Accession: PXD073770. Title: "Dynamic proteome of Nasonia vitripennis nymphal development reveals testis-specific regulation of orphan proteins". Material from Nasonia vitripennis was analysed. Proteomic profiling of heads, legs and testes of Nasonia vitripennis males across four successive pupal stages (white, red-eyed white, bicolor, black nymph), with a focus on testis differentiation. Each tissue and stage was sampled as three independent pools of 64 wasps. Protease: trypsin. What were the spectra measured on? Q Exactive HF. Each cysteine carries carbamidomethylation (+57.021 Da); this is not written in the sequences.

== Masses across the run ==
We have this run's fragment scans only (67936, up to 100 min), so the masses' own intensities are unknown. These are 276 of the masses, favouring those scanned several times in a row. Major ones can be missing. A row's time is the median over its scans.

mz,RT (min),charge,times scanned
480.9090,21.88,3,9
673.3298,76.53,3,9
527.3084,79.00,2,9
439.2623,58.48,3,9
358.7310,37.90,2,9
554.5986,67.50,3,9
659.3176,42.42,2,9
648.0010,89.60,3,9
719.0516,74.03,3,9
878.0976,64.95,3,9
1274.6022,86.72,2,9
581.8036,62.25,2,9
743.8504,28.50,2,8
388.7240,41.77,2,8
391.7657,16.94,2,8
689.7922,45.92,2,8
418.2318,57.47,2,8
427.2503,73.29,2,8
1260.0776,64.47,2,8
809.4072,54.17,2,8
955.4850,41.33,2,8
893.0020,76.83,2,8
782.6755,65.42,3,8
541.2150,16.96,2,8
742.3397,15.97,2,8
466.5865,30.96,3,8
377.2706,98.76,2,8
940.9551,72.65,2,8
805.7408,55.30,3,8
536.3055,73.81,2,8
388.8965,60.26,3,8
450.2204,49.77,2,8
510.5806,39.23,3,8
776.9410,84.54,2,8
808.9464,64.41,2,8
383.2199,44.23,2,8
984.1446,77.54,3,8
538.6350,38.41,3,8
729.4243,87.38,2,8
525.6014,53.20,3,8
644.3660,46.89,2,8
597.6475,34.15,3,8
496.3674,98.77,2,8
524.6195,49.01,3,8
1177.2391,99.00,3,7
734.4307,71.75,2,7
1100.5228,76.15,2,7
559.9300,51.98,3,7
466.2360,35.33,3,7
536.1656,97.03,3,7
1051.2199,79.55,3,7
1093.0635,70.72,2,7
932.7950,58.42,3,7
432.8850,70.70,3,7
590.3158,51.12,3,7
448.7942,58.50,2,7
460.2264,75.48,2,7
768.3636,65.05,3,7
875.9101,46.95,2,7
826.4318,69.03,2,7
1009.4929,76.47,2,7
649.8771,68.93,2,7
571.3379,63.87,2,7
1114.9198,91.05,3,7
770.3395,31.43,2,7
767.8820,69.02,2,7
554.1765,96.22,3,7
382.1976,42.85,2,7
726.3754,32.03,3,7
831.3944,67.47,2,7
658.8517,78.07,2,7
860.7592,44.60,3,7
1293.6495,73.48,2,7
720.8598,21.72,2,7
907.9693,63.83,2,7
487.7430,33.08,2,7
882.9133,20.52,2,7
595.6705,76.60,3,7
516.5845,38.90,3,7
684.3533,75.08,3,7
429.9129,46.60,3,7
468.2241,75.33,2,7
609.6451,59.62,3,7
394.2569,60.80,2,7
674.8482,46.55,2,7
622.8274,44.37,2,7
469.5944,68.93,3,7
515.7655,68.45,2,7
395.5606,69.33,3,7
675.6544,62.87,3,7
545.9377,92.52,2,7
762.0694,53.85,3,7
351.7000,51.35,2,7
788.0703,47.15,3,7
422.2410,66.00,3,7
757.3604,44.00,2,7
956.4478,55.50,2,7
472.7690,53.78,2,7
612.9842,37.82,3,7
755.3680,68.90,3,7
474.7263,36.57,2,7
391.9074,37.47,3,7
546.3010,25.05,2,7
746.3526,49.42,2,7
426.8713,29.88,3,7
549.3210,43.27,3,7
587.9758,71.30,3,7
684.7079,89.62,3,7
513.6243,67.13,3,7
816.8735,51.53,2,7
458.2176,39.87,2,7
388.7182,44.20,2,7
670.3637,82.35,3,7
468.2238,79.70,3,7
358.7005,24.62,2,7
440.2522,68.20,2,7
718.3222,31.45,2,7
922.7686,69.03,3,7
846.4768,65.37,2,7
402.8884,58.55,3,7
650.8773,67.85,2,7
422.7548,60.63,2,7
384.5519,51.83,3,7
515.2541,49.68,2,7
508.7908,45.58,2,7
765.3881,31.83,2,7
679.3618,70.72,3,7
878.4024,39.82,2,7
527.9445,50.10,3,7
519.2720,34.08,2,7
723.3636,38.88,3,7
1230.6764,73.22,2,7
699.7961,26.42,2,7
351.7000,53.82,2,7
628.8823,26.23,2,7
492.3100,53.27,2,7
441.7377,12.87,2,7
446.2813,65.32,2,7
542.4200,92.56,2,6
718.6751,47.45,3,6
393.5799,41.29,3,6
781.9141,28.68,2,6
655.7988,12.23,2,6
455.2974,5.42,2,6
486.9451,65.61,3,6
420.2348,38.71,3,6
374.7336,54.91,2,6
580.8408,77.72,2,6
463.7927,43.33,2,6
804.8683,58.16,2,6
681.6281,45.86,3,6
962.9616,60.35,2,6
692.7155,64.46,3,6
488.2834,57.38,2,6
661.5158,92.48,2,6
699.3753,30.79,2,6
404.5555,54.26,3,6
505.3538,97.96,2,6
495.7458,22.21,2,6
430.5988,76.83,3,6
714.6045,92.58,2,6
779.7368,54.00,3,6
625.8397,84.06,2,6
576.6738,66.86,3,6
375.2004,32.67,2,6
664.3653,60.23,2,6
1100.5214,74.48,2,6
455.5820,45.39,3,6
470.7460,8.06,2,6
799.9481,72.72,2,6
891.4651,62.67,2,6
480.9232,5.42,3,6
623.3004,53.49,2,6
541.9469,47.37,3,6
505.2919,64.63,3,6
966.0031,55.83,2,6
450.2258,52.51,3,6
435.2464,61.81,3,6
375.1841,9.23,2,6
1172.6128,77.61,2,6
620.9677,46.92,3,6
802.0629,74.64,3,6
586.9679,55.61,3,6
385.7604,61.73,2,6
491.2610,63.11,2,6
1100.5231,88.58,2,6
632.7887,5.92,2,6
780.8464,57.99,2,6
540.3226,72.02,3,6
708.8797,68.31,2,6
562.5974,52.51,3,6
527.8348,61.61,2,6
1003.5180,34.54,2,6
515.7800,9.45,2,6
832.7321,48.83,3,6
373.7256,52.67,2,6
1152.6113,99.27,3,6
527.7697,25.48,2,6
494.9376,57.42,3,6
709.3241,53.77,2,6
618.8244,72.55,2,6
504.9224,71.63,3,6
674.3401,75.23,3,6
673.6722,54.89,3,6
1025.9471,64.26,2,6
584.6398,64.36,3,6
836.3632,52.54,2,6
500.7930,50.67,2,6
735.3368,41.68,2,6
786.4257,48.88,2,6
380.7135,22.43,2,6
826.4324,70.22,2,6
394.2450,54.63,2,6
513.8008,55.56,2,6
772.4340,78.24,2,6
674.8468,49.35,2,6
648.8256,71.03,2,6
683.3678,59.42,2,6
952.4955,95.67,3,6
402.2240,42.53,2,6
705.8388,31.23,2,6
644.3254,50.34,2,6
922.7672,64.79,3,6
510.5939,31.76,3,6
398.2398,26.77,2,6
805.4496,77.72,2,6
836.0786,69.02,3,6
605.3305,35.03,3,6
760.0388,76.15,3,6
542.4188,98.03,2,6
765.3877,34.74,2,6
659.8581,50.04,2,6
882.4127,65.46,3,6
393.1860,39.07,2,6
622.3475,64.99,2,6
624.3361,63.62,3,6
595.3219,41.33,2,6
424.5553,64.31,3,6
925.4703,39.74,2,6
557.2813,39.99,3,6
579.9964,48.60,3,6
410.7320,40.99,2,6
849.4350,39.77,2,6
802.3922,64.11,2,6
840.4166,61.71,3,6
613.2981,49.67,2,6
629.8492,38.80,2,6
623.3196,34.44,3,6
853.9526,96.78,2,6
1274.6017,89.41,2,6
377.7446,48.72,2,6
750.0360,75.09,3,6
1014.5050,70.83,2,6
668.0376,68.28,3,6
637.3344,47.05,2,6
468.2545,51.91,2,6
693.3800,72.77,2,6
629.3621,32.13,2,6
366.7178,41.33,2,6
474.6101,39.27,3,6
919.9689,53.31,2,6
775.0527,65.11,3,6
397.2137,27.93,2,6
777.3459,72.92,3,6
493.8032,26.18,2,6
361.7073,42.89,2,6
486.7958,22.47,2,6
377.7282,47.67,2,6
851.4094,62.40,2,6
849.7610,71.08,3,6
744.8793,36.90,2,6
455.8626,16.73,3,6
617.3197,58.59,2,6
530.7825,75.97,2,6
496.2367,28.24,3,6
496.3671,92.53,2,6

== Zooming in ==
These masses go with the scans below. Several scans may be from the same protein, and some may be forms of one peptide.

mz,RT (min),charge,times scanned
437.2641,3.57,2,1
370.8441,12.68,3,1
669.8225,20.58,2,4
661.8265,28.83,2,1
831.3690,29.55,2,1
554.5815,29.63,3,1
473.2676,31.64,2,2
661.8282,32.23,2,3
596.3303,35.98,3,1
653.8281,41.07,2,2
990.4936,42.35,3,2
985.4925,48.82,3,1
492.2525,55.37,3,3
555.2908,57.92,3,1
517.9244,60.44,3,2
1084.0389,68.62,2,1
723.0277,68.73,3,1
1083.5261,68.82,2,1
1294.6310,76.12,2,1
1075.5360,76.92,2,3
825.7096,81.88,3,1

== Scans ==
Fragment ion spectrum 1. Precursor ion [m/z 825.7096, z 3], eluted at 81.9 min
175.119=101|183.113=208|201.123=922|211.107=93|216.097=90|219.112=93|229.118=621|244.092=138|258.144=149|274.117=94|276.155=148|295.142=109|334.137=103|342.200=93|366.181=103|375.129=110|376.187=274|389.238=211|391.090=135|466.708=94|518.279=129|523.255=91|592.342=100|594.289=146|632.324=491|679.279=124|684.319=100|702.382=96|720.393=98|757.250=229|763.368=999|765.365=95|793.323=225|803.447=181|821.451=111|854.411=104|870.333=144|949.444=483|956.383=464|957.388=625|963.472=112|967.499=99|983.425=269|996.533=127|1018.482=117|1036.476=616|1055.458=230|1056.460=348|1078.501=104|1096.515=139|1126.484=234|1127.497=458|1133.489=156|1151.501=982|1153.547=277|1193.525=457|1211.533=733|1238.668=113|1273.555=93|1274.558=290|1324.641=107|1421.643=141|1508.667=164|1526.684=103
Ion assignments:
m/z 276.155: y2
m/z 389.238: y3
m/z 518.279: y4
m/z 632.324: y5
m/z 763.368: y6
m/z 949.444: y7
m/z 1036.476: y8
m/z 1151.501: y9
m/z 229.118: b2
m/z 342.200: b3
m/z 592.342: b5
m/z 821.451: b7
m/z 1096.515: b9
m/z 1211.533: b10
m/z 1526.684: b13
m/z 258.144: y2-H2O
m/z 466.708: y7-NH3++
m/z 1133.489: y9-H2O
m/z 211.107: b2-H2O
m/z 803.447: b7-H2O
m/z 963.472: b8-H2O
m/z 1078.501: b9-H2O
m/z 1193.525: b10-H2O
m/z 1421.643: b12-H2O
m/z 1508.667: b13-H2O
m/z 201.123: a2
m/z 216.097: NE-CO internal
m/z 244.092: NE internal
m/z 274.117: SW internal
m/z 375.129: MNE internal
m/z 391.090: CDD internal
Possible identities:
1. EVLIHQTCDDIDSWMNELEK: secure
From: Spectrin beta chain (A0A7M7QK87)

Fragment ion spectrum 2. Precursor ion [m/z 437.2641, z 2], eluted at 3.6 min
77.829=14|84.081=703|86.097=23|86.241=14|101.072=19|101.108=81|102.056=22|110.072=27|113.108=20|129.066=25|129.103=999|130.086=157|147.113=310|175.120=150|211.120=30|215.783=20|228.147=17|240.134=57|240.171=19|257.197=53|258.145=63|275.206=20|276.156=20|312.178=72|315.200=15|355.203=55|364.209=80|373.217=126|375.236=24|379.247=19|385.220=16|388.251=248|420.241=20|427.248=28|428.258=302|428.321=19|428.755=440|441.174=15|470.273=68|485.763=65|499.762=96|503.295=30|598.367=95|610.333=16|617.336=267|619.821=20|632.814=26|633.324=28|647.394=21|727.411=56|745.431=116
Ion assignments:
m/z 175.120: y1
m/z 375.236: y3
m/z 503.295: y4
m/z 617.336: y5
m/z 745.431: y6
m/z 373.217: y6++
m/z 257.197: b2
m/z 727.411: y6-H2O
m/z 364.209: y6-H2O++
m/z 240.171: b2-NH3
m/z 101.108: a1
m/z 428.258: precursor-H2O++
m/z 428.755: precursor-NH3++
m/z 84.081: Imm-K-NH3
m/z 86.097: Imm-L/I
m/z 101.072: Imm-Q
Possible identities:
1. KKNQSLR: favoured
2. ARIEKEK: outside chance
From: Spectrin beta chain (A0A7M7QK87), if the peptide is right

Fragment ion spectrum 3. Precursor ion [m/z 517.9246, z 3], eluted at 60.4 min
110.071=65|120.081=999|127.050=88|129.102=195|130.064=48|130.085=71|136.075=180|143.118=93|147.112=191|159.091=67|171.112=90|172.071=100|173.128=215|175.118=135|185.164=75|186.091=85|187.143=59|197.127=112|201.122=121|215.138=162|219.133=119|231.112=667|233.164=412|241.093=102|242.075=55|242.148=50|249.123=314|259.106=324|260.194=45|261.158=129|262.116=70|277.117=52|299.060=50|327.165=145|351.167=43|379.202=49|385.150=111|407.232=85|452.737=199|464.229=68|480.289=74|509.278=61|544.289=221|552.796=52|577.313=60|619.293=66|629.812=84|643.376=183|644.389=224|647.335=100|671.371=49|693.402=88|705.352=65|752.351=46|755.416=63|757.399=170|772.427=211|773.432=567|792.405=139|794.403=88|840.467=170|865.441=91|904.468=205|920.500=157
Ion assignments:
m/z 147.112: y1
m/z 260.194: y2
m/z 407.232: y3
m/z 544.289: y4
m/z 757.399: y6
m/z 379.202: y6++
m/z 904.468: y7
m/z 452.737: y7++
m/z 509.278: y8++
m/z 552.796: y9++
m/z 277.117: b2
m/z 129.102: y1-H2O
m/z 130.085: y1-NH3
m/z 480.289: y4-CH4SO
m/z 693.402: y6-CH4SO
m/z 840.467: y7-CH4SO
m/z 629.812: y11-NH3++
m/z 259.106: b2-H2O
m/z 249.123: a2
m/z 110.071: Imm-H
m/z 120.081: Imm-F
Possible identities:
1. EFGNSLFNVHM(ox)LK: secure
From: Spectrin beta chain (A0A7M7QK87)

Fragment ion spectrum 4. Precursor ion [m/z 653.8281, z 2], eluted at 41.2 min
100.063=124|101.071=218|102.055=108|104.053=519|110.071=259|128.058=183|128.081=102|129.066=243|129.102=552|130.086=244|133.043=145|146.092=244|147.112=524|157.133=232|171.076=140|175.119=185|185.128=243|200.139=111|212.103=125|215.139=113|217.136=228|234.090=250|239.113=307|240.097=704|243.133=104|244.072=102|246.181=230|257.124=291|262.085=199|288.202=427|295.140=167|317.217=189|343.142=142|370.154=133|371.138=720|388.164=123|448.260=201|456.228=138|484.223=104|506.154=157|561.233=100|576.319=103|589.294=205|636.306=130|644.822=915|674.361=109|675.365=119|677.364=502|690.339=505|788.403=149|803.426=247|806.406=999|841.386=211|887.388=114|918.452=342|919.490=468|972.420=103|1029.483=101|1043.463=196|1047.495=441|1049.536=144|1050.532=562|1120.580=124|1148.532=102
Ion assignments:
m/z 147.112: y1
m/z 246.181: y2
m/z 317.217: y3
m/z 448.260: y4
m/z 576.319: y5
m/z 677.364: y6
m/z 806.406: y7
m/z 919.490: y8
m/z 1050.532: y9
m/z 257.124: b2
m/z 388.164: b3
m/z 129.102: y1-H2O
m/z 130.086: y1-NH3
m/z 788.403: y7-H2O
m/z 239.113: b2-H2O
m/z 240.097: b2-NH3
m/z 370.154: b3-H2O
m/z 371.138: b3-NH3
m/z 484.223: b4-NH3
m/z 841.386: b7-H2O
m/z 972.420: b8-H2O
m/z 1043.463: b9-H2O
m/z 101.071: a1
m/z 644.822: precursor-H2O++
m/z 215.139: IE-CO internal
m/z 243.133: IE internal
m/z 102.055: Imm-E
m/z 104.053: Imm-M
Possible identities:
1. QQMIETQMAVK: secure
From: Spectrin beta chain (A0A7M7QK87)
Probably co-isolated: CTEDLTADDLR (2+, m/z 654.79): y1 175.119, b2 262.085, y2 288.202, b4 506.154, y5 589.294, y6 690.339, y7 803.426, y8 918.452, y9 1047.495

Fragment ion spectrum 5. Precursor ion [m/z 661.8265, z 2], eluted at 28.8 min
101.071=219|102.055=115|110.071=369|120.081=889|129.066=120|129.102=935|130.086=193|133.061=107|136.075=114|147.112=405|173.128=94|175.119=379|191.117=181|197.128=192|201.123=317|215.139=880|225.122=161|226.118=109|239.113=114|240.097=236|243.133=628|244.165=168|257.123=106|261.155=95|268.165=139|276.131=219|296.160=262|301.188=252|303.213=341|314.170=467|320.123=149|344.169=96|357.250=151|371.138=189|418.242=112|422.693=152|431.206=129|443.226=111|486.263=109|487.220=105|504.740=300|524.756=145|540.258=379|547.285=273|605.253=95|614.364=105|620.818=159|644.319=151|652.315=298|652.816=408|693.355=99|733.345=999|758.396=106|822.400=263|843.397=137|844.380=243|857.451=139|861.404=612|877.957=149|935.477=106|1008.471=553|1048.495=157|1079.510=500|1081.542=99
Compared with scan 4, this peptide measures about 16.00 Da heavier. Recurring here: that scan's b2 and y1. Moved by the same mass: scan 4's y6 to 693.355, y7 to 822.400, y8 to 935.477.
Ion assignments:
m/z 147.112: y1
m/z 693.355: y6
m/z 822.400: y7
m/z 935.477: y8
m/z 257.123: b2
m/z 129.102: y1-H2O
m/z 130.086: y1-NH3
m/z 758.396: y7-CH4SO
m/z 1048.495: y9-H2O
m/z 524.756: y9-H2O++
m/z 239.113: b2-H2O
m/z 240.097: b2-NH3
m/z 371.138: b3-NH3
m/z 101.071: a1
m/z 652.816: precursor-H2O++
m/z 102.055: Imm-E
Possible identities:
1. QQMIETQM(ox)AVK: probable
From: Spectrin beta chain (A0A7M7QK87)
Probably co-isolated: ELAFQADEDRK (2+, m/z 661.32): b2 243.133, y2 303.213, b3 314.170, y3 418.242, y6 733.345, y7 861.404, y8 1008.471, y9 1079.510

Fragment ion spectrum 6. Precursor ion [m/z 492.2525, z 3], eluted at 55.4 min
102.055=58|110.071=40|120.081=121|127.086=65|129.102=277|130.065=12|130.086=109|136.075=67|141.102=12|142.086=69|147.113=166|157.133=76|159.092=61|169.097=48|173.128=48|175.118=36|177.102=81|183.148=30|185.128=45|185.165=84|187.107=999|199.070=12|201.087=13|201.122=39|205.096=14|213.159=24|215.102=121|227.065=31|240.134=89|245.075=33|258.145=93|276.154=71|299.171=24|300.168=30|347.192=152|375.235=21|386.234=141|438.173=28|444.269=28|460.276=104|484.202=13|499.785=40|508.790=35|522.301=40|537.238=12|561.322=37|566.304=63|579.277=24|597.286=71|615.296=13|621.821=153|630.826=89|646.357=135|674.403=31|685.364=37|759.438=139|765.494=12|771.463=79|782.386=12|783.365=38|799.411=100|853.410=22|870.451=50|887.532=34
Ion assignments:
m/z 147.113: y1
m/z 276.154: y2
m/z 347.192: y3
m/z 460.276: y4
m/z 646.357: y5
m/z 759.438: y6
m/z 887.532: y7
m/z 444.269: y7++
m/z 508.790: y8++
m/z 566.304: y9++
m/z 630.826: y10++
m/z 215.102: b2
m/z 129.102: y1-H2O
m/z 130.086: y1-NH3
m/z 258.145: y2-H2O
m/z 499.785: y8-H2O++
m/z 621.821: y10-H2O++
m/z 187.107: a2
m/z 201.087: AE internal
m/z 227.065: ED-H2O internal
m/z 245.075: ED internal
m/z 300.168: LW internal
m/z 102.055: Imm-E
m/z 159.092: Imm-W
Possible identities:
1. DVEDEKLWIAEK: secure
From: Spectrin beta chain (A0A7M7QK87)
Probably co-isolated: LANYFLSR (2+, m/z 492.27): y1 175.118, b2 185.128, b3 299.171, y3 375.235, y4 522.301, y5 685.364, y6 799.411, y7 870.451

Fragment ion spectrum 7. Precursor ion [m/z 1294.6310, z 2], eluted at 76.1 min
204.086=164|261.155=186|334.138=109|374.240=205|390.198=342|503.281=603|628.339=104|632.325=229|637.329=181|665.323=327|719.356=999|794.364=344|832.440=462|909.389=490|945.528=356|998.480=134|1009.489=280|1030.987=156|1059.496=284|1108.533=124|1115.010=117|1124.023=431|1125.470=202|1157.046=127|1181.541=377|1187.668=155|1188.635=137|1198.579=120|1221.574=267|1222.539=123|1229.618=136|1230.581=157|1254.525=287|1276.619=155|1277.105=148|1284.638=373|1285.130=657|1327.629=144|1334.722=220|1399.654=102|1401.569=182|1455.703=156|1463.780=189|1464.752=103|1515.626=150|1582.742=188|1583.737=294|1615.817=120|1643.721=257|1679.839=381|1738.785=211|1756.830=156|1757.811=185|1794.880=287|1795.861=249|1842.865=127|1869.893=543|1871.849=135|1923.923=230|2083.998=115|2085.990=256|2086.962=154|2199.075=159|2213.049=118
Ion assignments:
m/z 390.198: y3
m/z 503.281: y4
m/z 632.325: y5
m/z 719.356: y6
m/z 832.440: y7
m/z 945.528: y8
m/z 1187.668: y10
m/z 1334.722: y11
m/z 1463.780: y12
m/z 1679.839: y14
m/z 1794.880: y15
m/z 1923.923: y16
m/z 1030.987: y17++
m/z 1059.496: y18++
m/z 1124.023: y19++
m/z 1181.541: y20++
m/z 665.323: b6
m/z 794.364: b7
m/z 909.389: b8
m/z 1125.470: b10
m/z 1254.525: b11
m/z 1401.569: b12
m/z 1515.626: b13
m/z 1643.721: b14
m/z 1756.830: b15
m/z 1869.893: b16
m/z 2085.990: b18
m/z 2199.075: b19
m/z 1157.046: b20++
m/z 1221.574: b21++
m/z 1115.010: y19-H2O++
m/z 1738.785: b15-H2O
m/z 637.329: a6
Possible identities:
1. LIDEGHEDSEEFNKLISELNEK: probable
From: Spectrin beta chain (A0A7M7QK87)

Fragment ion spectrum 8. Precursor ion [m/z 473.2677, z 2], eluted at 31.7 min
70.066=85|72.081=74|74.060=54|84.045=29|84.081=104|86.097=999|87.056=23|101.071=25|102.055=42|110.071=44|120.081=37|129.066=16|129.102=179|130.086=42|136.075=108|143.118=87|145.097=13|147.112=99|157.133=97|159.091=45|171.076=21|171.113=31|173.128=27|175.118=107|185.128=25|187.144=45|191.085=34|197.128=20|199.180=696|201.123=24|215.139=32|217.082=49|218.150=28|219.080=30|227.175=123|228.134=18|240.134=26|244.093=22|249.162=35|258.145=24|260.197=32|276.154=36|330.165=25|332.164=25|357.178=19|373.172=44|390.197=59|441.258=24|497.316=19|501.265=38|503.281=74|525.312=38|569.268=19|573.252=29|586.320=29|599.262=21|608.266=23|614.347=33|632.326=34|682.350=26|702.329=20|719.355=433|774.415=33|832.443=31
Compared with scan 7, the neutral mass is about 1642.73 Da lighter. Recurring here: scan 7's y3, y4, y5, y6 and y7.
Ion assignments:
m/z 147.112: y1
m/z 276.154: y2
m/z 390.197: y3
m/z 503.281: y4
m/z 632.326: y5
m/z 719.355: y6
m/z 832.443: y7
m/z 227.175: b2
m/z 129.102: y1-H2O
m/z 130.086: y1-NH3
m/z 258.145: y2-H2O
m/z 373.172: y3-NH3
m/z 702.329: y6-NH3
m/z 199.180: a2
m/z 173.128: IS-CO internal
m/z 201.123: IS internal
m/z 217.082: SE internal
m/z 228.134: LN internal
m/z 244.093: NE internal
m/z 330.165: ISE internal
m/z 357.178: ELN internal
m/z 84.045: Imm-E-H2O
m/z 84.081: Imm-K-NH3
m/z 86.097: Imm-L/I
m/z 87.056: Imm-N
m/z 102.055: Imm-E
Possible identities:
1. LISELNEK: secure
From: Spectrin beta chain (A0A7M7QK87)

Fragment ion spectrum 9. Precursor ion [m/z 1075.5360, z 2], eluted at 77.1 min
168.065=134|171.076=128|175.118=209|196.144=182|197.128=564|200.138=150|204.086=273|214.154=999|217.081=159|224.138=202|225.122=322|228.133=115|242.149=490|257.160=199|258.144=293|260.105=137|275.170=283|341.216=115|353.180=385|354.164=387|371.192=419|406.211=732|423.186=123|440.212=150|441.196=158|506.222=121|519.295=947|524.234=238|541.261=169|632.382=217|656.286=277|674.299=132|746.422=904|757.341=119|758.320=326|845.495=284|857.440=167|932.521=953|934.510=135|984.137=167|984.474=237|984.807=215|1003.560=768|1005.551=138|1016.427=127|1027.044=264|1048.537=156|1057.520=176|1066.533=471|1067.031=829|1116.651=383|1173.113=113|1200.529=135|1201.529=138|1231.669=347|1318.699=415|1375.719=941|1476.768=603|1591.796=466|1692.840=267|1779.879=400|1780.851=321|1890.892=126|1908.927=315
Ion assignments:
m/z 275.170: y2
m/z 406.211: y3
m/z 519.295: y4
m/z 632.382: y5
m/z 746.422: y6
m/z 845.495: y7
m/z 932.521: y8
m/z 1003.560: y9
m/z 1116.651: y10
m/z 1231.669: y11
m/z 1318.699: y12
m/z 1375.719: y13
m/z 1476.768: y14
m/z 1591.796: y15
m/z 1692.840: y16
m/z 1779.879: y17
m/z 1908.927: y18
m/z 242.149: b2
m/z 371.192: b3
m/z 674.299: b6
m/z 257.160: y2-H2O
m/z 258.144: y2-NH3
m/z 1890.892: y18-H2O
m/z 224.138: b2-H2O
m/z 225.122: b2-NH3
m/z 353.180: b3-H2O
m/z 354.164: b3-NH3
m/z 440.212: b4-H2O
m/z 441.196: b4-NH3
m/z 541.261: b5-H2O
m/z 656.286: b6-H2O
m/z 757.341: b7-H2O
m/z 758.320: b7-NH3
m/z 1200.529: b12-H2O
m/z 1201.529: b12-NH3
m/z 214.154: a2
m/z 1066.533: precursor-H2O++
m/z 200.138: NI-CO internal
m/z 217.081: ES internal
m/z 228.133: NI internal
m/z 260.105: MQ internal
m/z 341.216: NIL internal
m/z 1067.031: precursor-H2O++ isotope
Possible identities:
1. QIESTDTGSDLASVNILMQK: secure
From: Spectrin beta chain (A0A7M7QK87)

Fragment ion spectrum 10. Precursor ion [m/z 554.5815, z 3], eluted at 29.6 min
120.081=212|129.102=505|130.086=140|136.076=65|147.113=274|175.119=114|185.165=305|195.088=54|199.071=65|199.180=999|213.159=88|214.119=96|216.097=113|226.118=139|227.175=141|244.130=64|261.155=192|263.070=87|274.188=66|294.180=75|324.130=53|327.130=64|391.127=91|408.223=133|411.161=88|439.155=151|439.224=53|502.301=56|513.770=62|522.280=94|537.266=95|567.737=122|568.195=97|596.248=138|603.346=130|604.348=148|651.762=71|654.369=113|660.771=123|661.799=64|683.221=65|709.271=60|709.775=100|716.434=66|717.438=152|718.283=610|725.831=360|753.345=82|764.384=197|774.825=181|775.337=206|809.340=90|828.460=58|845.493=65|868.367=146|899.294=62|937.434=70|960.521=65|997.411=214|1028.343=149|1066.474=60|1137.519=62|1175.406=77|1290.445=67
Relative to scan 7, this peptide measures about 926.52 Da lighter. Moved by the same mass, divided by the ion's charge: scan 7's y12 to 537.266 (y4 here), y15 to 868.367 (y7 here), y16 to 997.411 (y8 here), y17++ to 567.737 (y9++ here), y18++ to 596.248 (y10++ here).
Ion assignments:
m/z 147.113: y1
m/z 261.155: y2
m/z 408.223: y3
m/z 537.266: y4
m/z 753.345: y6
m/z 868.367: y7
m/z 997.411: y8
m/z 567.737: y9++
m/z 596.248: y10++
m/z 660.771: y11++
m/z 718.283: y12++
m/z 774.825: y13++
m/z 227.175: b2
m/z 129.102: y1-H2O
m/z 130.086: y1-NH3
m/z 244.130: y2-NH3
m/z 651.762: y11-H2O++
m/z 709.271: y12-H2O++
m/z 709.775: y12-NH3++
m/z 199.180: a2
m/z 195.088: GH internal
m/z 324.130: EGH internal
m/z 439.155: DEGH internal
m/z 120.081: Imm-F
Possible identities:
1. LIDEGHEDSEEFNK: secure
From: Spectrin beta chain (A0A7M7QK87)
Probably co-isolated: IVGANAAEKDQFEDR (3+, m/z 554.94): y1 175.119, b2 213.159, y6 809.340, y7 937.434, y8 1066.474, y9 1137.519

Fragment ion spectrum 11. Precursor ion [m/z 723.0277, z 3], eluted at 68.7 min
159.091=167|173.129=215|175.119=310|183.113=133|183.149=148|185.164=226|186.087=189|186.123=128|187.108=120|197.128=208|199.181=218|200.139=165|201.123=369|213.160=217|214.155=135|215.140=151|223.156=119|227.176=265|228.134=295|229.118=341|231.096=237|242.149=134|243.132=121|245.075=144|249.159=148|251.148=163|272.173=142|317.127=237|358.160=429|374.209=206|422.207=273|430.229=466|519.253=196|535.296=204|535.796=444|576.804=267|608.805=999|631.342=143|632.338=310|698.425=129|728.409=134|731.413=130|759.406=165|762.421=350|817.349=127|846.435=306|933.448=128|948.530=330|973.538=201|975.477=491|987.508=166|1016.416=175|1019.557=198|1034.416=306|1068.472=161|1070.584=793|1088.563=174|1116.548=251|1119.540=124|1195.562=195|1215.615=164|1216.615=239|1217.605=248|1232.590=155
Ion assignments:
m/z 422.207: y3
m/z 535.296: y4
m/z 762.421: y6
m/z 948.530: y8
m/z 1019.557: y9
m/z 242.149: b2
m/z 1034.416: b10
m/z 631.342: y5-NH3
m/z 698.425: y6-CH4SO
m/z 1016.416: b10-H2O
m/z 214.155: a2
Possible identities:
1. QIESTDTGSDLASVNILM(ox)QK as its M+1 isotope: probable
From: Spectrin beta chain (A0A7M7QK87)

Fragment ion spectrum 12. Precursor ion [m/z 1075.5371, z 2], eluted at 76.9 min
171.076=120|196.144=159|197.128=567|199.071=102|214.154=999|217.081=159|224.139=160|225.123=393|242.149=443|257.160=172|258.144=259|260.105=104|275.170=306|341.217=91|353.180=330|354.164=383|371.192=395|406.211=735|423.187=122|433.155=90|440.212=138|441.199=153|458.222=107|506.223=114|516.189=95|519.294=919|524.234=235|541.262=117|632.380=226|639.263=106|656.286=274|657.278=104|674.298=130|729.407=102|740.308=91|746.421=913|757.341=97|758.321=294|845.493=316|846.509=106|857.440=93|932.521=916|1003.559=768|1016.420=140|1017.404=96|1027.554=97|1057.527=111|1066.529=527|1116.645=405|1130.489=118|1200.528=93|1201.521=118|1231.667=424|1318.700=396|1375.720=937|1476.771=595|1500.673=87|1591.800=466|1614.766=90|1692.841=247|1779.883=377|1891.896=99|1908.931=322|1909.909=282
The same precursor as scan 9 and at about the same time. Shared peaks include scan 9's y11, y12, y13, y14, y15, y16, y17 and y18.
Ion assignments:
m/z 275.170: y2
m/z 406.211: y3
m/z 519.294: y4
m/z 632.380: y5
m/z 746.421: y6
m/z 845.493: y7
m/z 932.521: y8
m/z 1003.559: y9
m/z 1116.645: y10
m/z 1231.667: y11
m/z 1318.700: y12
m/z 1375.720: y13
m/z 1476.771: y14
m/z 1591.800: y15
m/z 1692.841: y16
m/z 1779.883: y17
m/z 1908.931: y18
m/z 242.149: b2
m/z 371.192: b3
m/z 458.222: b4
m/z 674.298: b6
m/z 257.160: y2-H2O
m/z 258.144: y2-NH3
m/z 1891.896: y18-NH3
m/z 224.139: b2-H2O
m/z 225.123: b2-NH3
m/z 353.180: b3-H2O
m/z 354.164: b3-NH3
m/z 440.212: b4-H2O
m/z 441.199: b4-NH3
m/z 541.262: b5-H2O
m/z 656.286: b6-H2O
m/z 757.341: b7-H2O
m/z 758.321: b7-NH3
m/z 1016.420: b10-H2O
m/z 1017.404: b10-NH3
m/z 1130.489: b11-NH3
m/z 1200.528: b12-H2O
m/z 1201.521: b12-NH3
m/z 1500.673: b15-H2O
m/z 214.154: a2
m/z 1066.529: precursor-H2O++
m/z 199.071: ES-H2O internal
m/z 217.081: ES internal
m/z 260.105: MQ internal
m/z 341.217: NIL internal
m/z 433.155: ESTD internal
Possible identities:
1. QIESTDTGSDLASVNILMQK: secure
From: Spectrin beta chain (A0A7M7QK87)

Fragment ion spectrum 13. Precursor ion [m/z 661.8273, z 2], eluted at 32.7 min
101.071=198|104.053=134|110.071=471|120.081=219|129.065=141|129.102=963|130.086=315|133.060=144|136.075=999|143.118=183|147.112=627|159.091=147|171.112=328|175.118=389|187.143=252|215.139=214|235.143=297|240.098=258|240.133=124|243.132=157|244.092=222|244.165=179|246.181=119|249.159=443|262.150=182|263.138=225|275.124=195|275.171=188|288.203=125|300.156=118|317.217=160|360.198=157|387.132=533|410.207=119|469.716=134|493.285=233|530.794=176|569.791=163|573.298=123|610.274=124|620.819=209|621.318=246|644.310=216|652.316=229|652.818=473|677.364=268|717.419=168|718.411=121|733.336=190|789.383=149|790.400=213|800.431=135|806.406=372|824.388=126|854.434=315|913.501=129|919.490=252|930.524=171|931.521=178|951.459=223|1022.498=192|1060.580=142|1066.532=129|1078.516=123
Against scan 4, the neutral mass is about 16.00 Da heavier. Shared peaks include scan 4's y1, y2, y3, y6, y7 and y8. Shifted by that mass: scan 4's y9 to 1066.532.
Ion assignments:
m/z 147.112: y1
m/z 246.181: y2
m/z 317.217: y3
m/z 677.364: y6
m/z 806.406: y7
m/z 919.490: y8
m/z 1066.532: y9
m/z 129.102: y1-H2O
m/z 130.086: y1-NH3
m/z 789.383: y7-NH3
m/z 240.098: b2-NH3
m/z 387.132: b3-NH3
m/z 101.071: a1
m/z 652.818: precursor-H2O++
m/z 104.053: Imm-M
Possible identities:
1. QQM(ox)IETQMAVK: secure
From: Spectrin beta chain (A0A7M7QK87)

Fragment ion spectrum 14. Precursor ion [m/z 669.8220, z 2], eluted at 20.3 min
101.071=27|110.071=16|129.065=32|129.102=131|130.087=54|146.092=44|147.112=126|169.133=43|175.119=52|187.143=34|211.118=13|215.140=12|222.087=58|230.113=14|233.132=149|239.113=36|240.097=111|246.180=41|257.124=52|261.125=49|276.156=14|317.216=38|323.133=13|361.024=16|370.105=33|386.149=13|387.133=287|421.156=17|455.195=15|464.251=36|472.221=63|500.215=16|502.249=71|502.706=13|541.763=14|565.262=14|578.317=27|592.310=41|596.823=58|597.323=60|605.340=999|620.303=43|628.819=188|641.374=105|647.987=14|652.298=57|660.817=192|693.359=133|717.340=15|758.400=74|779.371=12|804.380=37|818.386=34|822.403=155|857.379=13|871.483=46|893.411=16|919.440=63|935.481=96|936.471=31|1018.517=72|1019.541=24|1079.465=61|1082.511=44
Relative to scan 13, this peptide measures about 15.99 Da heavier. Shared peaks include that scan's y1, y2 and y3. Shifted by that mass: scan 13's y6 to 693.359, y7 to 822.403, y8 to 935.481, y9 to 1082.511.
Ion assignments:
m/z 147.112: y1
m/z 246.180: y2
m/z 317.216: y3
m/z 464.251: y4
m/z 592.310: y5
m/z 693.359: y6
m/z 822.403: y7
m/z 935.481: y8
m/z 1082.511: y9
m/z 541.763: y9++
m/z 257.124: b2
m/z 129.102: y1-H2O
m/z 130.087: y1-NH3
m/z 758.400: y7-CH4SO
m/z 804.380: y7-H2O
m/z 871.483: y8-CH4SO
m/z 1018.517: y9-CH4SO
m/z 239.113: b2-H2O
m/z 240.097: b2-NH3
m/z 386.149: b3-H2O
m/z 387.133: b3-NH3
m/z 500.215: b4-NH3
m/z 857.379: b7-H2O
m/z 101.071: a1
m/z 660.817: precursor-H2O++
Possible identities:
1. QQM(ox)IETQM(ox)AVK: secure
From: Spectrin beta chain (A0A7M7QK87)
Probably co-isolated: M(ox)LCTTTNPEEK (2+, m/z 670.30): b2 261.125, y2 276.156, b3 421.156, y4 502.249, y6 717.340, y7 818.386, y9 1079.465

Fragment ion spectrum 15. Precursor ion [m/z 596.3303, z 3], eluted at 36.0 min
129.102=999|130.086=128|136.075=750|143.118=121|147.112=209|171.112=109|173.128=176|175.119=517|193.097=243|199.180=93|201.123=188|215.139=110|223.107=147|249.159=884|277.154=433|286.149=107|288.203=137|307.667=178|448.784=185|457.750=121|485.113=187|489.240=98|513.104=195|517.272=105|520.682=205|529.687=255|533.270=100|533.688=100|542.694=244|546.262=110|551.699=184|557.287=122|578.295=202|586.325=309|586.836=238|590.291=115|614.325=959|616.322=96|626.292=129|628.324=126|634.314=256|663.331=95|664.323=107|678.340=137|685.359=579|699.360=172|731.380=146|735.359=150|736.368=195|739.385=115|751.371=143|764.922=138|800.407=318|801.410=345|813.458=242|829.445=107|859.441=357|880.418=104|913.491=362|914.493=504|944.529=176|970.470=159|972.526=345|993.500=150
Ion assignments:
m/z 175.119: y1
m/z 517.272: y4
m/z 614.325: y5
m/z 307.667: y5++
m/z 685.359: y6
m/z 813.458: y7
m/z 171.112: b2
m/z 731.380: b6
m/z 859.441: b7
m/z 972.526: b8
m/z 586.325: b10++
m/z 143.118: a2
m/z 944.529: a8
Possible identities:
1. VAQRFEQLKAPLNDR as its M+2 isotope: secure
From: Spectrin beta chain (A0A7M7QK87)

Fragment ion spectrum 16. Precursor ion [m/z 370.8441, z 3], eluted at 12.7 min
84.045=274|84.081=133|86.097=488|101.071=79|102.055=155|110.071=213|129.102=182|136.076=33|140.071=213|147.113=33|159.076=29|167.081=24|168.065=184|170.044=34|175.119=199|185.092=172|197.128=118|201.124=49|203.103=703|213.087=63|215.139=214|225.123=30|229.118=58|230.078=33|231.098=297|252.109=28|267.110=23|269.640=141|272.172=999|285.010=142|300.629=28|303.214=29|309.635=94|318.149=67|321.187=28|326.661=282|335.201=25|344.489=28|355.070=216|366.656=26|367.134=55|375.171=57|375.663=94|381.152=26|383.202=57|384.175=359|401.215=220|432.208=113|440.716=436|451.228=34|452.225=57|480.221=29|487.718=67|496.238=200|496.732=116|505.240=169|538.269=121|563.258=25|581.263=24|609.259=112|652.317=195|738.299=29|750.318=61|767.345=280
Ion assignments:
m/z 175.119: y1
m/z 272.172: y2
m/z 401.215: y3
m/z 538.269: y4
m/z 269.640: y4++
m/z 652.317: y5
m/z 326.661: y5++
m/z 767.345: y6
m/z 384.175: y6++
m/z 440.716: y7++
m/z 505.240: y8++
m/z 231.098: b2
m/z 383.202: y3-H2O
m/z 318.149: y5-NH3++
m/z 750.318: y6-NH3
m/z 375.171: y6-H2O++
m/z 375.663: y6-NH3++
m/z 432.208: y7-NH3++
m/z 496.238: y8-H2O++
m/z 213.087: b2-H2O
m/z 203.103: a2
m/z 201.124: ID-CO internal
m/z 229.118: ID internal
m/z 230.078: DN internal
m/z 252.109: NH internal
m/z 267.110: HE internal
m/z 367.134: DNH internal
m/z 381.152: NHE internal
m/z 480.221: IDNH internal
m/z 84.045: Imm-E-H2O
m/z 86.097: Imm-L/I
m/z 102.055: Imm-E
m/z 110.071: Imm-H
Possible identities:
1. TEIDNHEPR: secure
From: Spectrin beta chain (A0A7M7QK87)

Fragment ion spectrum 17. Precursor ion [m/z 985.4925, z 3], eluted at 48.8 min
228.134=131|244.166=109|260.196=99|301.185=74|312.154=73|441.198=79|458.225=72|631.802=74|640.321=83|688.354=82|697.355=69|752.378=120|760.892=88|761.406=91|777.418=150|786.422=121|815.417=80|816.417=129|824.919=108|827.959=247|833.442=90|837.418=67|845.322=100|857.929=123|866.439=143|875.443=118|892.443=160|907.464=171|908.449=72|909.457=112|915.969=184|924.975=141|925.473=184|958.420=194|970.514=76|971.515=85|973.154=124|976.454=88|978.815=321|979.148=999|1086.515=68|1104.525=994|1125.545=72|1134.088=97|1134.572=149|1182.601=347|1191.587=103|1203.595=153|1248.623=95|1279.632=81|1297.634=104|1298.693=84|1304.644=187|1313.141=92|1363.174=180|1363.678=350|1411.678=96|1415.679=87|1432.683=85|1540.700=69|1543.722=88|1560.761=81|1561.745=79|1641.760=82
Ion assignments:
m/z 260.196: y2
m/z 777.418: y6
m/z 892.443: y7
m/z 1104.525: y9
m/z 1203.595: y10
m/z 1304.644: y11
m/z 1432.683: y12
m/z 1560.761: y13
m/z 837.418: y14++
m/z 1191.587: y20++
m/z 1363.174: y23++
m/z 228.134: b2
m/z 458.225: b4
m/z 1279.632: b11
m/z 640.321: b11++
m/z 760.892: b13++
m/z 824.919: b14++
m/z 875.443: b15++
m/z 924.975: b16++
m/z 1086.515: y9-H2O
m/z 1415.679: y12-NH3
m/z 1543.722: y13-NH3
m/z 312.154: b3-NH3
m/z 441.198: b4-NH3
m/z 925.473: b8-NH3
m/z 1125.545: b10-NH3
m/z 631.802: b11-NH3++
m/z 688.354: b12-NH3++
m/z 752.378: b13-NH3++
m/z 866.439: b15-H2O++
m/z 915.969: b16-H2O++
m/z 301.185: a3
m/z 978.815: precursor-H2O+++
m/z 979.148: precursor-NH3+++
m/z 1363.678: y23++ isotope
Possible identities:
1. QVTELDKQAEHLQQTVPDDKMEEIK as its M+2 isotope: secure
From: Spectrin beta chain (A0A7M7QK87)

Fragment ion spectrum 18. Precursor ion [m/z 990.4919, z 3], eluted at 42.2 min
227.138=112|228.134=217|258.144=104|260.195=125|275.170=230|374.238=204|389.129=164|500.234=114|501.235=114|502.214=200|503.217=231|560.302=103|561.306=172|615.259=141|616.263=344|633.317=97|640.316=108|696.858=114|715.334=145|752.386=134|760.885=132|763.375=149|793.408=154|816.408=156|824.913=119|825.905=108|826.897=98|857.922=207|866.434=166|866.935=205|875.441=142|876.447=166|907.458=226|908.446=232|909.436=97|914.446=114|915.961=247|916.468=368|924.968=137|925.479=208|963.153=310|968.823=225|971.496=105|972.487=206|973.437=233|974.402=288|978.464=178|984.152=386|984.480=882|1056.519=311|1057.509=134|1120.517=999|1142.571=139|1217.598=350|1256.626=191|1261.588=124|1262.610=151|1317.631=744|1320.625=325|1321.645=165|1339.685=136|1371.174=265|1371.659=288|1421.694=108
Ion assignments:
m/z 260.195: y2
m/z 793.408: y6
m/z 908.446: y7
m/z 1120.517: y9
m/z 1320.625: y11
m/z 978.464: y16++
m/z 1371.174: y23++
m/z 914.446: y23+++
m/z 228.134: b2
m/z 1142.571: b10
m/z 640.316: b11++
m/z 696.858: b12++
m/z 760.885: b13++
m/z 824.913: b14++
m/z 875.441: b15++
m/z 924.968: b16++
m/z 1056.519: y9-CH4SO
m/z 1256.626: y11-CH4SO
m/z 925.479: b8-NH3
m/z 1262.610: b11-NH3
m/z 752.386: b13-NH3++
m/z 816.408: b14-NH3++
m/z 866.434: b15-H2O++
m/z 866.935: b15-NH3++
m/z 915.961: b16-H2O++
m/z 916.468: b16-NH3++
m/z 1217.598: b21-NH3++
m/z 968.823: precursor-CH4SO+++
m/z 984.152: precursor-H2O+++
m/z 984.480: precursor-NH3+++
Possible identities:
1. QVTELDKQAEHLQQTVPDDKM(ox)EEIK as its M+1 isotope: secure
From: Spectrin beta chain (A0A7M7QK87)

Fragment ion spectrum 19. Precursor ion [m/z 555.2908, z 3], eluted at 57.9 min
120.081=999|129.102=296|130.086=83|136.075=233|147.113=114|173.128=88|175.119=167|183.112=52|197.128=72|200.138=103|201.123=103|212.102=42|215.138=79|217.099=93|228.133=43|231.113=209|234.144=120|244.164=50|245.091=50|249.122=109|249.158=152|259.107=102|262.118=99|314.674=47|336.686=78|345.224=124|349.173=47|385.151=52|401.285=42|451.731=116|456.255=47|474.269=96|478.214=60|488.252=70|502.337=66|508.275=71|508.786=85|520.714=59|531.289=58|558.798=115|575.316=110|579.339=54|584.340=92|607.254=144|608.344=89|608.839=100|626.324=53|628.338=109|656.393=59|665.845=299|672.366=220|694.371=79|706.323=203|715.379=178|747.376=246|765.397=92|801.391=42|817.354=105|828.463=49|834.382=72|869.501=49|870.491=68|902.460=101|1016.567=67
Compared with scan 3, the neutral mass is about 112.10 Da heavier. Recurring here: that scan's y1. Moved by the same mass, divided by the ion's charge: scan 3's y4 to 656.393 (y5 here), y6 to 869.501 (y7 here), y7 to 1016.567 (y8 here), y7++ to 508.786 (y8++ here), y9++ to 608.839 (y10++ here).
Ion assignments:
m/z 147.113: y1
m/z 656.393: y5
m/z 869.501: y7
m/z 1016.567: y8
m/z 508.786: y8++
m/z 608.839: y10++
m/z 694.371: y12++
m/z 129.102: y1-H2O
m/z 130.086: y1-NH3
m/z 259.107: b2-H2O
m/z 249.122: a2
m/z 474.269: LFNV internal
m/z 120.081: Imm-F
Possible identities:
1. EFGNSLFNVHMLKK: probable
From: Spectrin beta chain (A0A7M7QK87)

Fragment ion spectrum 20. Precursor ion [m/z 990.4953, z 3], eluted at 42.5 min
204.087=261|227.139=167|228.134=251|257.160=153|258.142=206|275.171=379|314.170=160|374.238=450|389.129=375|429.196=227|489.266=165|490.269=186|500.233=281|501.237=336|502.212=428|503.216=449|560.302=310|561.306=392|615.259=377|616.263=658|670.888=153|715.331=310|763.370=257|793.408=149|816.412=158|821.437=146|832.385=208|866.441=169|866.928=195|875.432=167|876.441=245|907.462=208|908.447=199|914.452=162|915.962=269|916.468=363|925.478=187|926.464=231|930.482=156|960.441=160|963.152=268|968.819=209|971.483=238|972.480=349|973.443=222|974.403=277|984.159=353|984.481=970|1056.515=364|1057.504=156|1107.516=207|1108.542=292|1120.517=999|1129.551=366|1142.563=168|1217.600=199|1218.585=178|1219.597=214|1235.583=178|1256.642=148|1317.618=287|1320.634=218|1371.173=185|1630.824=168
Ion assignments:
m/z 793.408: y6
m/z 908.447: y7
m/z 1120.517: y9
m/z 1219.597: y10
m/z 1320.634: y11
m/z 1371.173: y23++
m/z 914.452: y23+++
m/z 228.134: b2
m/z 1142.563: b10
m/z 875.432: b15++
m/z 1056.515: y9-CH4SO
m/z 1256.642: y11-CH4SO
m/z 925.478: b8-NH3
m/z 1630.824: b14-H2O
m/z 816.412: b14-NH3++
m/z 866.441: b15-H2O++
m/z 866.928: b15-NH3++
m/z 915.962: b16-H2O++
m/z 916.468: b16-NH3++
m/z 1217.600: b21-NH3++
m/z 968.819: precursor-CH4SO+++
m/z 984.159: precursor-H2O+++
m/z 984.481: precursor-NH3+++
Possible identities:
1. QVTELDKQAEHLQQTVPDDKM(ox)EEIK as its M+1 isotope: favoured
From: Spectrin beta chain (A0A7M7QK87), if the peptide is right

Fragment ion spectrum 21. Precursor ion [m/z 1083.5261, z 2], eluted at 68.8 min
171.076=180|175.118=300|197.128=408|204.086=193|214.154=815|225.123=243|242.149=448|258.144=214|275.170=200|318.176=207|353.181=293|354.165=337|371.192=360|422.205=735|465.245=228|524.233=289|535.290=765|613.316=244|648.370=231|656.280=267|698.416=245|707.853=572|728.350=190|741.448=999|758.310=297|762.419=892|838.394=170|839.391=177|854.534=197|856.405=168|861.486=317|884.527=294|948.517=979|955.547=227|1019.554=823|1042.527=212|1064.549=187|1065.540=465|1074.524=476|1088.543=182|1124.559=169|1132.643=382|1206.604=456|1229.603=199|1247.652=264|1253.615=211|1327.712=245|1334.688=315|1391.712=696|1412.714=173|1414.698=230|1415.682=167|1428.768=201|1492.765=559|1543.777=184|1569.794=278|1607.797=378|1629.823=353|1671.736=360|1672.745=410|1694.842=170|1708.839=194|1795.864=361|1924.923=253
Relative to scan 12, this peptide measures about 15.98 Da heavier. Recurring here: scan 12's b2, b3 and y2. Moved by the same mass: scan 12's y5 to 648.370, y7 to 861.486, y8 to 948.517, y9 to 1019.554, y10 to 1132.643.
Ion assignments:
m/z 275.170: y2
m/z 422.205: y3
m/z 535.290: y4
m/z 648.370: y5
m/z 762.419: y6
m/z 861.486: y7
m/z 948.517: y8
m/z 1019.554: y9
m/z 1132.643: y10
m/z 1247.652: y11
m/z 1334.688: y12
m/z 1391.712: y13
m/z 1492.765: y14
m/z 1607.797: y15
m/z 1708.839: y16
m/z 1795.864: y17
m/z 1924.923: y18
m/z 242.149: b2
m/z 371.192: b3
m/z 258.144: y2-NH3
m/z 698.416: y6-CH4SO
m/z 1327.712: y13-CH4SO
m/z 1428.768: y14-CH4SO
m/z 225.123: b2-NH3
m/z 353.181: b3-H2O
m/z 354.165: b3-NH3
m/z 656.280: b6-H2O
m/z 758.310: b7-NH3
m/z 214.154: a2
m/z 1074.524: precursor-H2O++
Possible identities:
1. QIESTDTGSDLASVNILM(ox)QK: probable
From: Spectrin beta chain (A0A7M7QK87)

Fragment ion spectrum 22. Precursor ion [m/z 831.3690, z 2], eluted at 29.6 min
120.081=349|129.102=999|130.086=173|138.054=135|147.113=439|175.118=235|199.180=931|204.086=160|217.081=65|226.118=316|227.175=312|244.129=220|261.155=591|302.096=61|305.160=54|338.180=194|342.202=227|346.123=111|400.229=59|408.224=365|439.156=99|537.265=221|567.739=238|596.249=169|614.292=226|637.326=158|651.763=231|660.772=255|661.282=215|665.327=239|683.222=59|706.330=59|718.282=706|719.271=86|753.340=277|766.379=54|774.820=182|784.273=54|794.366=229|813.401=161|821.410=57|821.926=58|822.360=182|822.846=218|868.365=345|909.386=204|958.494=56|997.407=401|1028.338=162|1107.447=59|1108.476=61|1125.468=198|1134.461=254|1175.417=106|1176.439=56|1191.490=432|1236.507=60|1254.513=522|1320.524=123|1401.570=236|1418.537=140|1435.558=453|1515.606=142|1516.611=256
The same neutral mass as scan 10, in a different charge state and at about the same time. Recurring here: scan 10's y6, y7, y8, y9++, y10++, y11++, y12++ and y13++.
Ion assignments:
m/z 147.113: y1
m/z 261.155: y2
m/z 408.224: y3
m/z 537.265: y4
m/z 753.340: y6
m/z 868.365: y7
m/z 997.407: y8
m/z 1134.461: y9
m/z 567.739: y9++
m/z 1191.490: y10
m/z 596.249: y10++
m/z 1320.524: y11
m/z 660.772: y11++
m/z 1435.558: y12
m/z 718.282: y12++
m/z 774.820: y13++
m/z 227.175: b2
m/z 342.202: b3
m/z 665.327: b6
m/z 794.366: b7
m/z 909.386: b8
m/z 1125.468: b10
m/z 1254.513: b11
m/z 1401.570: b12
m/z 1515.606: b13
m/z 129.102: y1-H2O
m/z 130.086: y1-NH3
m/z 244.129: y2-NH3
m/z 651.763: y11-H2O++
m/z 1418.537: y12-NH3
m/z 1107.447: b10-H2O
m/z 1236.507: b11-H2O
m/z 199.180: a2
m/z 637.326: a6
m/z 822.360: precursor-H2O++
m/z 822.846: precursor-NH3++
m/z 217.081: SE internal
m/z 302.096: DEG internal
m/z 346.123: SEE internal
m/z 439.156: DEGH internal
m/z 120.081: Imm-F
m/z 1516.611: b13 isotope
Possible identities:
1. LIDEGHEDSEEFNK: secure
From: Spectrin beta chain (A0A7M7QK87)

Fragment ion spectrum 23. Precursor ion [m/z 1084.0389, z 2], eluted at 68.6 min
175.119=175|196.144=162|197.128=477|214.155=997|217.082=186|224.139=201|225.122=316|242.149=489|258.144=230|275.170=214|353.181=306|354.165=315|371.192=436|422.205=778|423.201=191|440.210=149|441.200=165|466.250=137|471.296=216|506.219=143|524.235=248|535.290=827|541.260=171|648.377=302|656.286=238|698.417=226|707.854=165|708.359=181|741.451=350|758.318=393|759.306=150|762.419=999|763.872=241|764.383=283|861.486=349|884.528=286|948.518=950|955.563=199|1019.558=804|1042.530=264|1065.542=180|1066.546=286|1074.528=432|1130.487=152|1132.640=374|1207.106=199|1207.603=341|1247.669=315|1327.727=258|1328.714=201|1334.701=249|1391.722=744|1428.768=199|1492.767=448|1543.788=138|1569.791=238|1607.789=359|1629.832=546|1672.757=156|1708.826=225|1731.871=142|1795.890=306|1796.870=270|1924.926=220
Ion assignments:
m/z 275.170: y2
m/z 422.205: y3
m/z 535.290: y4
m/z 648.377: y5
m/z 762.419: y6
m/z 861.486: y7
m/z 948.518: y8
m/z 1019.558: y9
m/z 1132.640: y10
m/z 1247.669: y11
m/z 1334.701: y12
m/z 1391.722: y13
m/z 1492.767: y14
m/z 1607.789: y15
m/z 1708.826: y16
m/z 1795.890: y17
m/z 1924.926: y18
m/z 242.149: b2
m/z 371.192: b3
m/z 258.144: y2-NH3
m/z 471.296: y4-CH4SO
m/z 698.417: y6-CH4SO
m/z 955.563: y9-CH4SO
m/z 1327.727: y13-CH4SO
m/z 1428.768: y14-CH4SO
m/z 1543.788: y15-CH4SO
m/z 1731.871: y17-CH4SO
m/z 224.139: b2-H2O
m/z 225.122: b2-NH3
m/z 353.181: b3-H2O
m/z 354.165: b3-NH3
m/z 440.210: b4-H2O
m/z 441.200: b4-NH3
m/z 541.260: b5-H2O
m/z 656.286: b6-H2O
m/z 758.318: b7-NH3
m/z 1130.487: b11-NH3
m/z 214.155: a2
m/z 1074.528: precursor-H2O++
m/z 217.082: ES internal
Possible identities:
1. QIESTDTGSDLASVNILM(ox)QK as its M+1 isotope: secure
From: Spectrin beta chain (A0A7M7QK87)

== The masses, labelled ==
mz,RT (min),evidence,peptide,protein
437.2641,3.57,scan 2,KKNQSLR (uncertain),"Spectrin beta chain (A0A7M7QK87), if the peptide is right"
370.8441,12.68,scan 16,TEIDNHEPR,Spectrin beta chain (A0A7M7QK87)
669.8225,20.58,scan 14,QQM(ox)IETQM(ox)AVK,Spectrin beta chain (A0A7M7QK87)
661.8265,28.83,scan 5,QQMIETQM(ox)AVK,Spectrin beta chain (A0A7M7QK87)
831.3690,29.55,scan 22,LIDEGHEDSEEFNK,Spectrin beta chain (A0A7M7QK87)
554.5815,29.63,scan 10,LIDEGHEDSEEFNK,Spectrin beta chain (A0A7M7QK87)
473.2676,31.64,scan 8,LISELNEK,Spectrin beta chain (A0A7M7QK87)
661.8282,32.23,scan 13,QQM(ox)IETQMAVK,Spectrin beta chain (A0A7M7QK87)
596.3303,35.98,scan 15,VAQRFEQLKAPLNDR as its M+2 isotope,Spectrin beta chain (A0A7M7QK87)
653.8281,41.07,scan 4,QQMIETQMAVK,Spectrin beta chain (A0A7M7QK87)
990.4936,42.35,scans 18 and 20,QVTELDKQAEHLQQTVPDDKM(ox)EEIK as its M+1 isotope,Spectrin beta chain (A0A7M7QK87)
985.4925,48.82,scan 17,QVTELDKQAEHLQQTVPDDKMEEIK as its M+2 isotope,Spectrin beta chain (A0A7M7QK87)
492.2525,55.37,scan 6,DVEDEKLWIAEK,Spectrin beta chain (A0A7M7QK87)
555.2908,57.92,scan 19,EFGNSLFNVHMLKK,Spectrin beta chain (A0A7M7QK87)
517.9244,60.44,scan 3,EFGNSLFNVHM(ox)LK,Spectrin beta chain (A0A7M7QK87)
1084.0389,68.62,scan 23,QIESTDTGSDLASVNILM(ox)QK as its M+1 isotope,Spectrin beta chain (A0A7M7QK87)
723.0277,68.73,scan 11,QIESTDTGSDLASVNILM(ox)QK as its M+1 isotope,Spectrin beta chain (A0A7M7QK87)
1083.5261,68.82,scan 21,QIESTDTGSDLASVNILM(ox)QK,Spectrin beta chain (A0A7M7QK87)
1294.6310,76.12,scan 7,LIDEGHEDSEEFNKLISELNEK,Spectrin beta chain (A0A7M7QK87)
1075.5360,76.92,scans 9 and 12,QIESTDTGSDLASVNILMQK,Spectrin beta chain (A0A7M7QK87)
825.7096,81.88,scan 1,EVLIHQTCDDIDSWMNELEK,Spectrin beta chain (A0A7M7QK87)

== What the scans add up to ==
- Scans 1, 3, 4, 5, 6, 7, 8, 9, 10, 11, 12, 13, 14, 15, 16, 17, 18, 19, 21, 22 and 23: 12 peptides of Spectrin beta chain (A0A7M7QK87). These scans cover residues 1380-1430, 1433-1457, 1463-1477, 1493-1504, 1512-1525, 1532-1540 and 1551-1572 of its 2313 residues. Scans 2 and 20 may belong here too.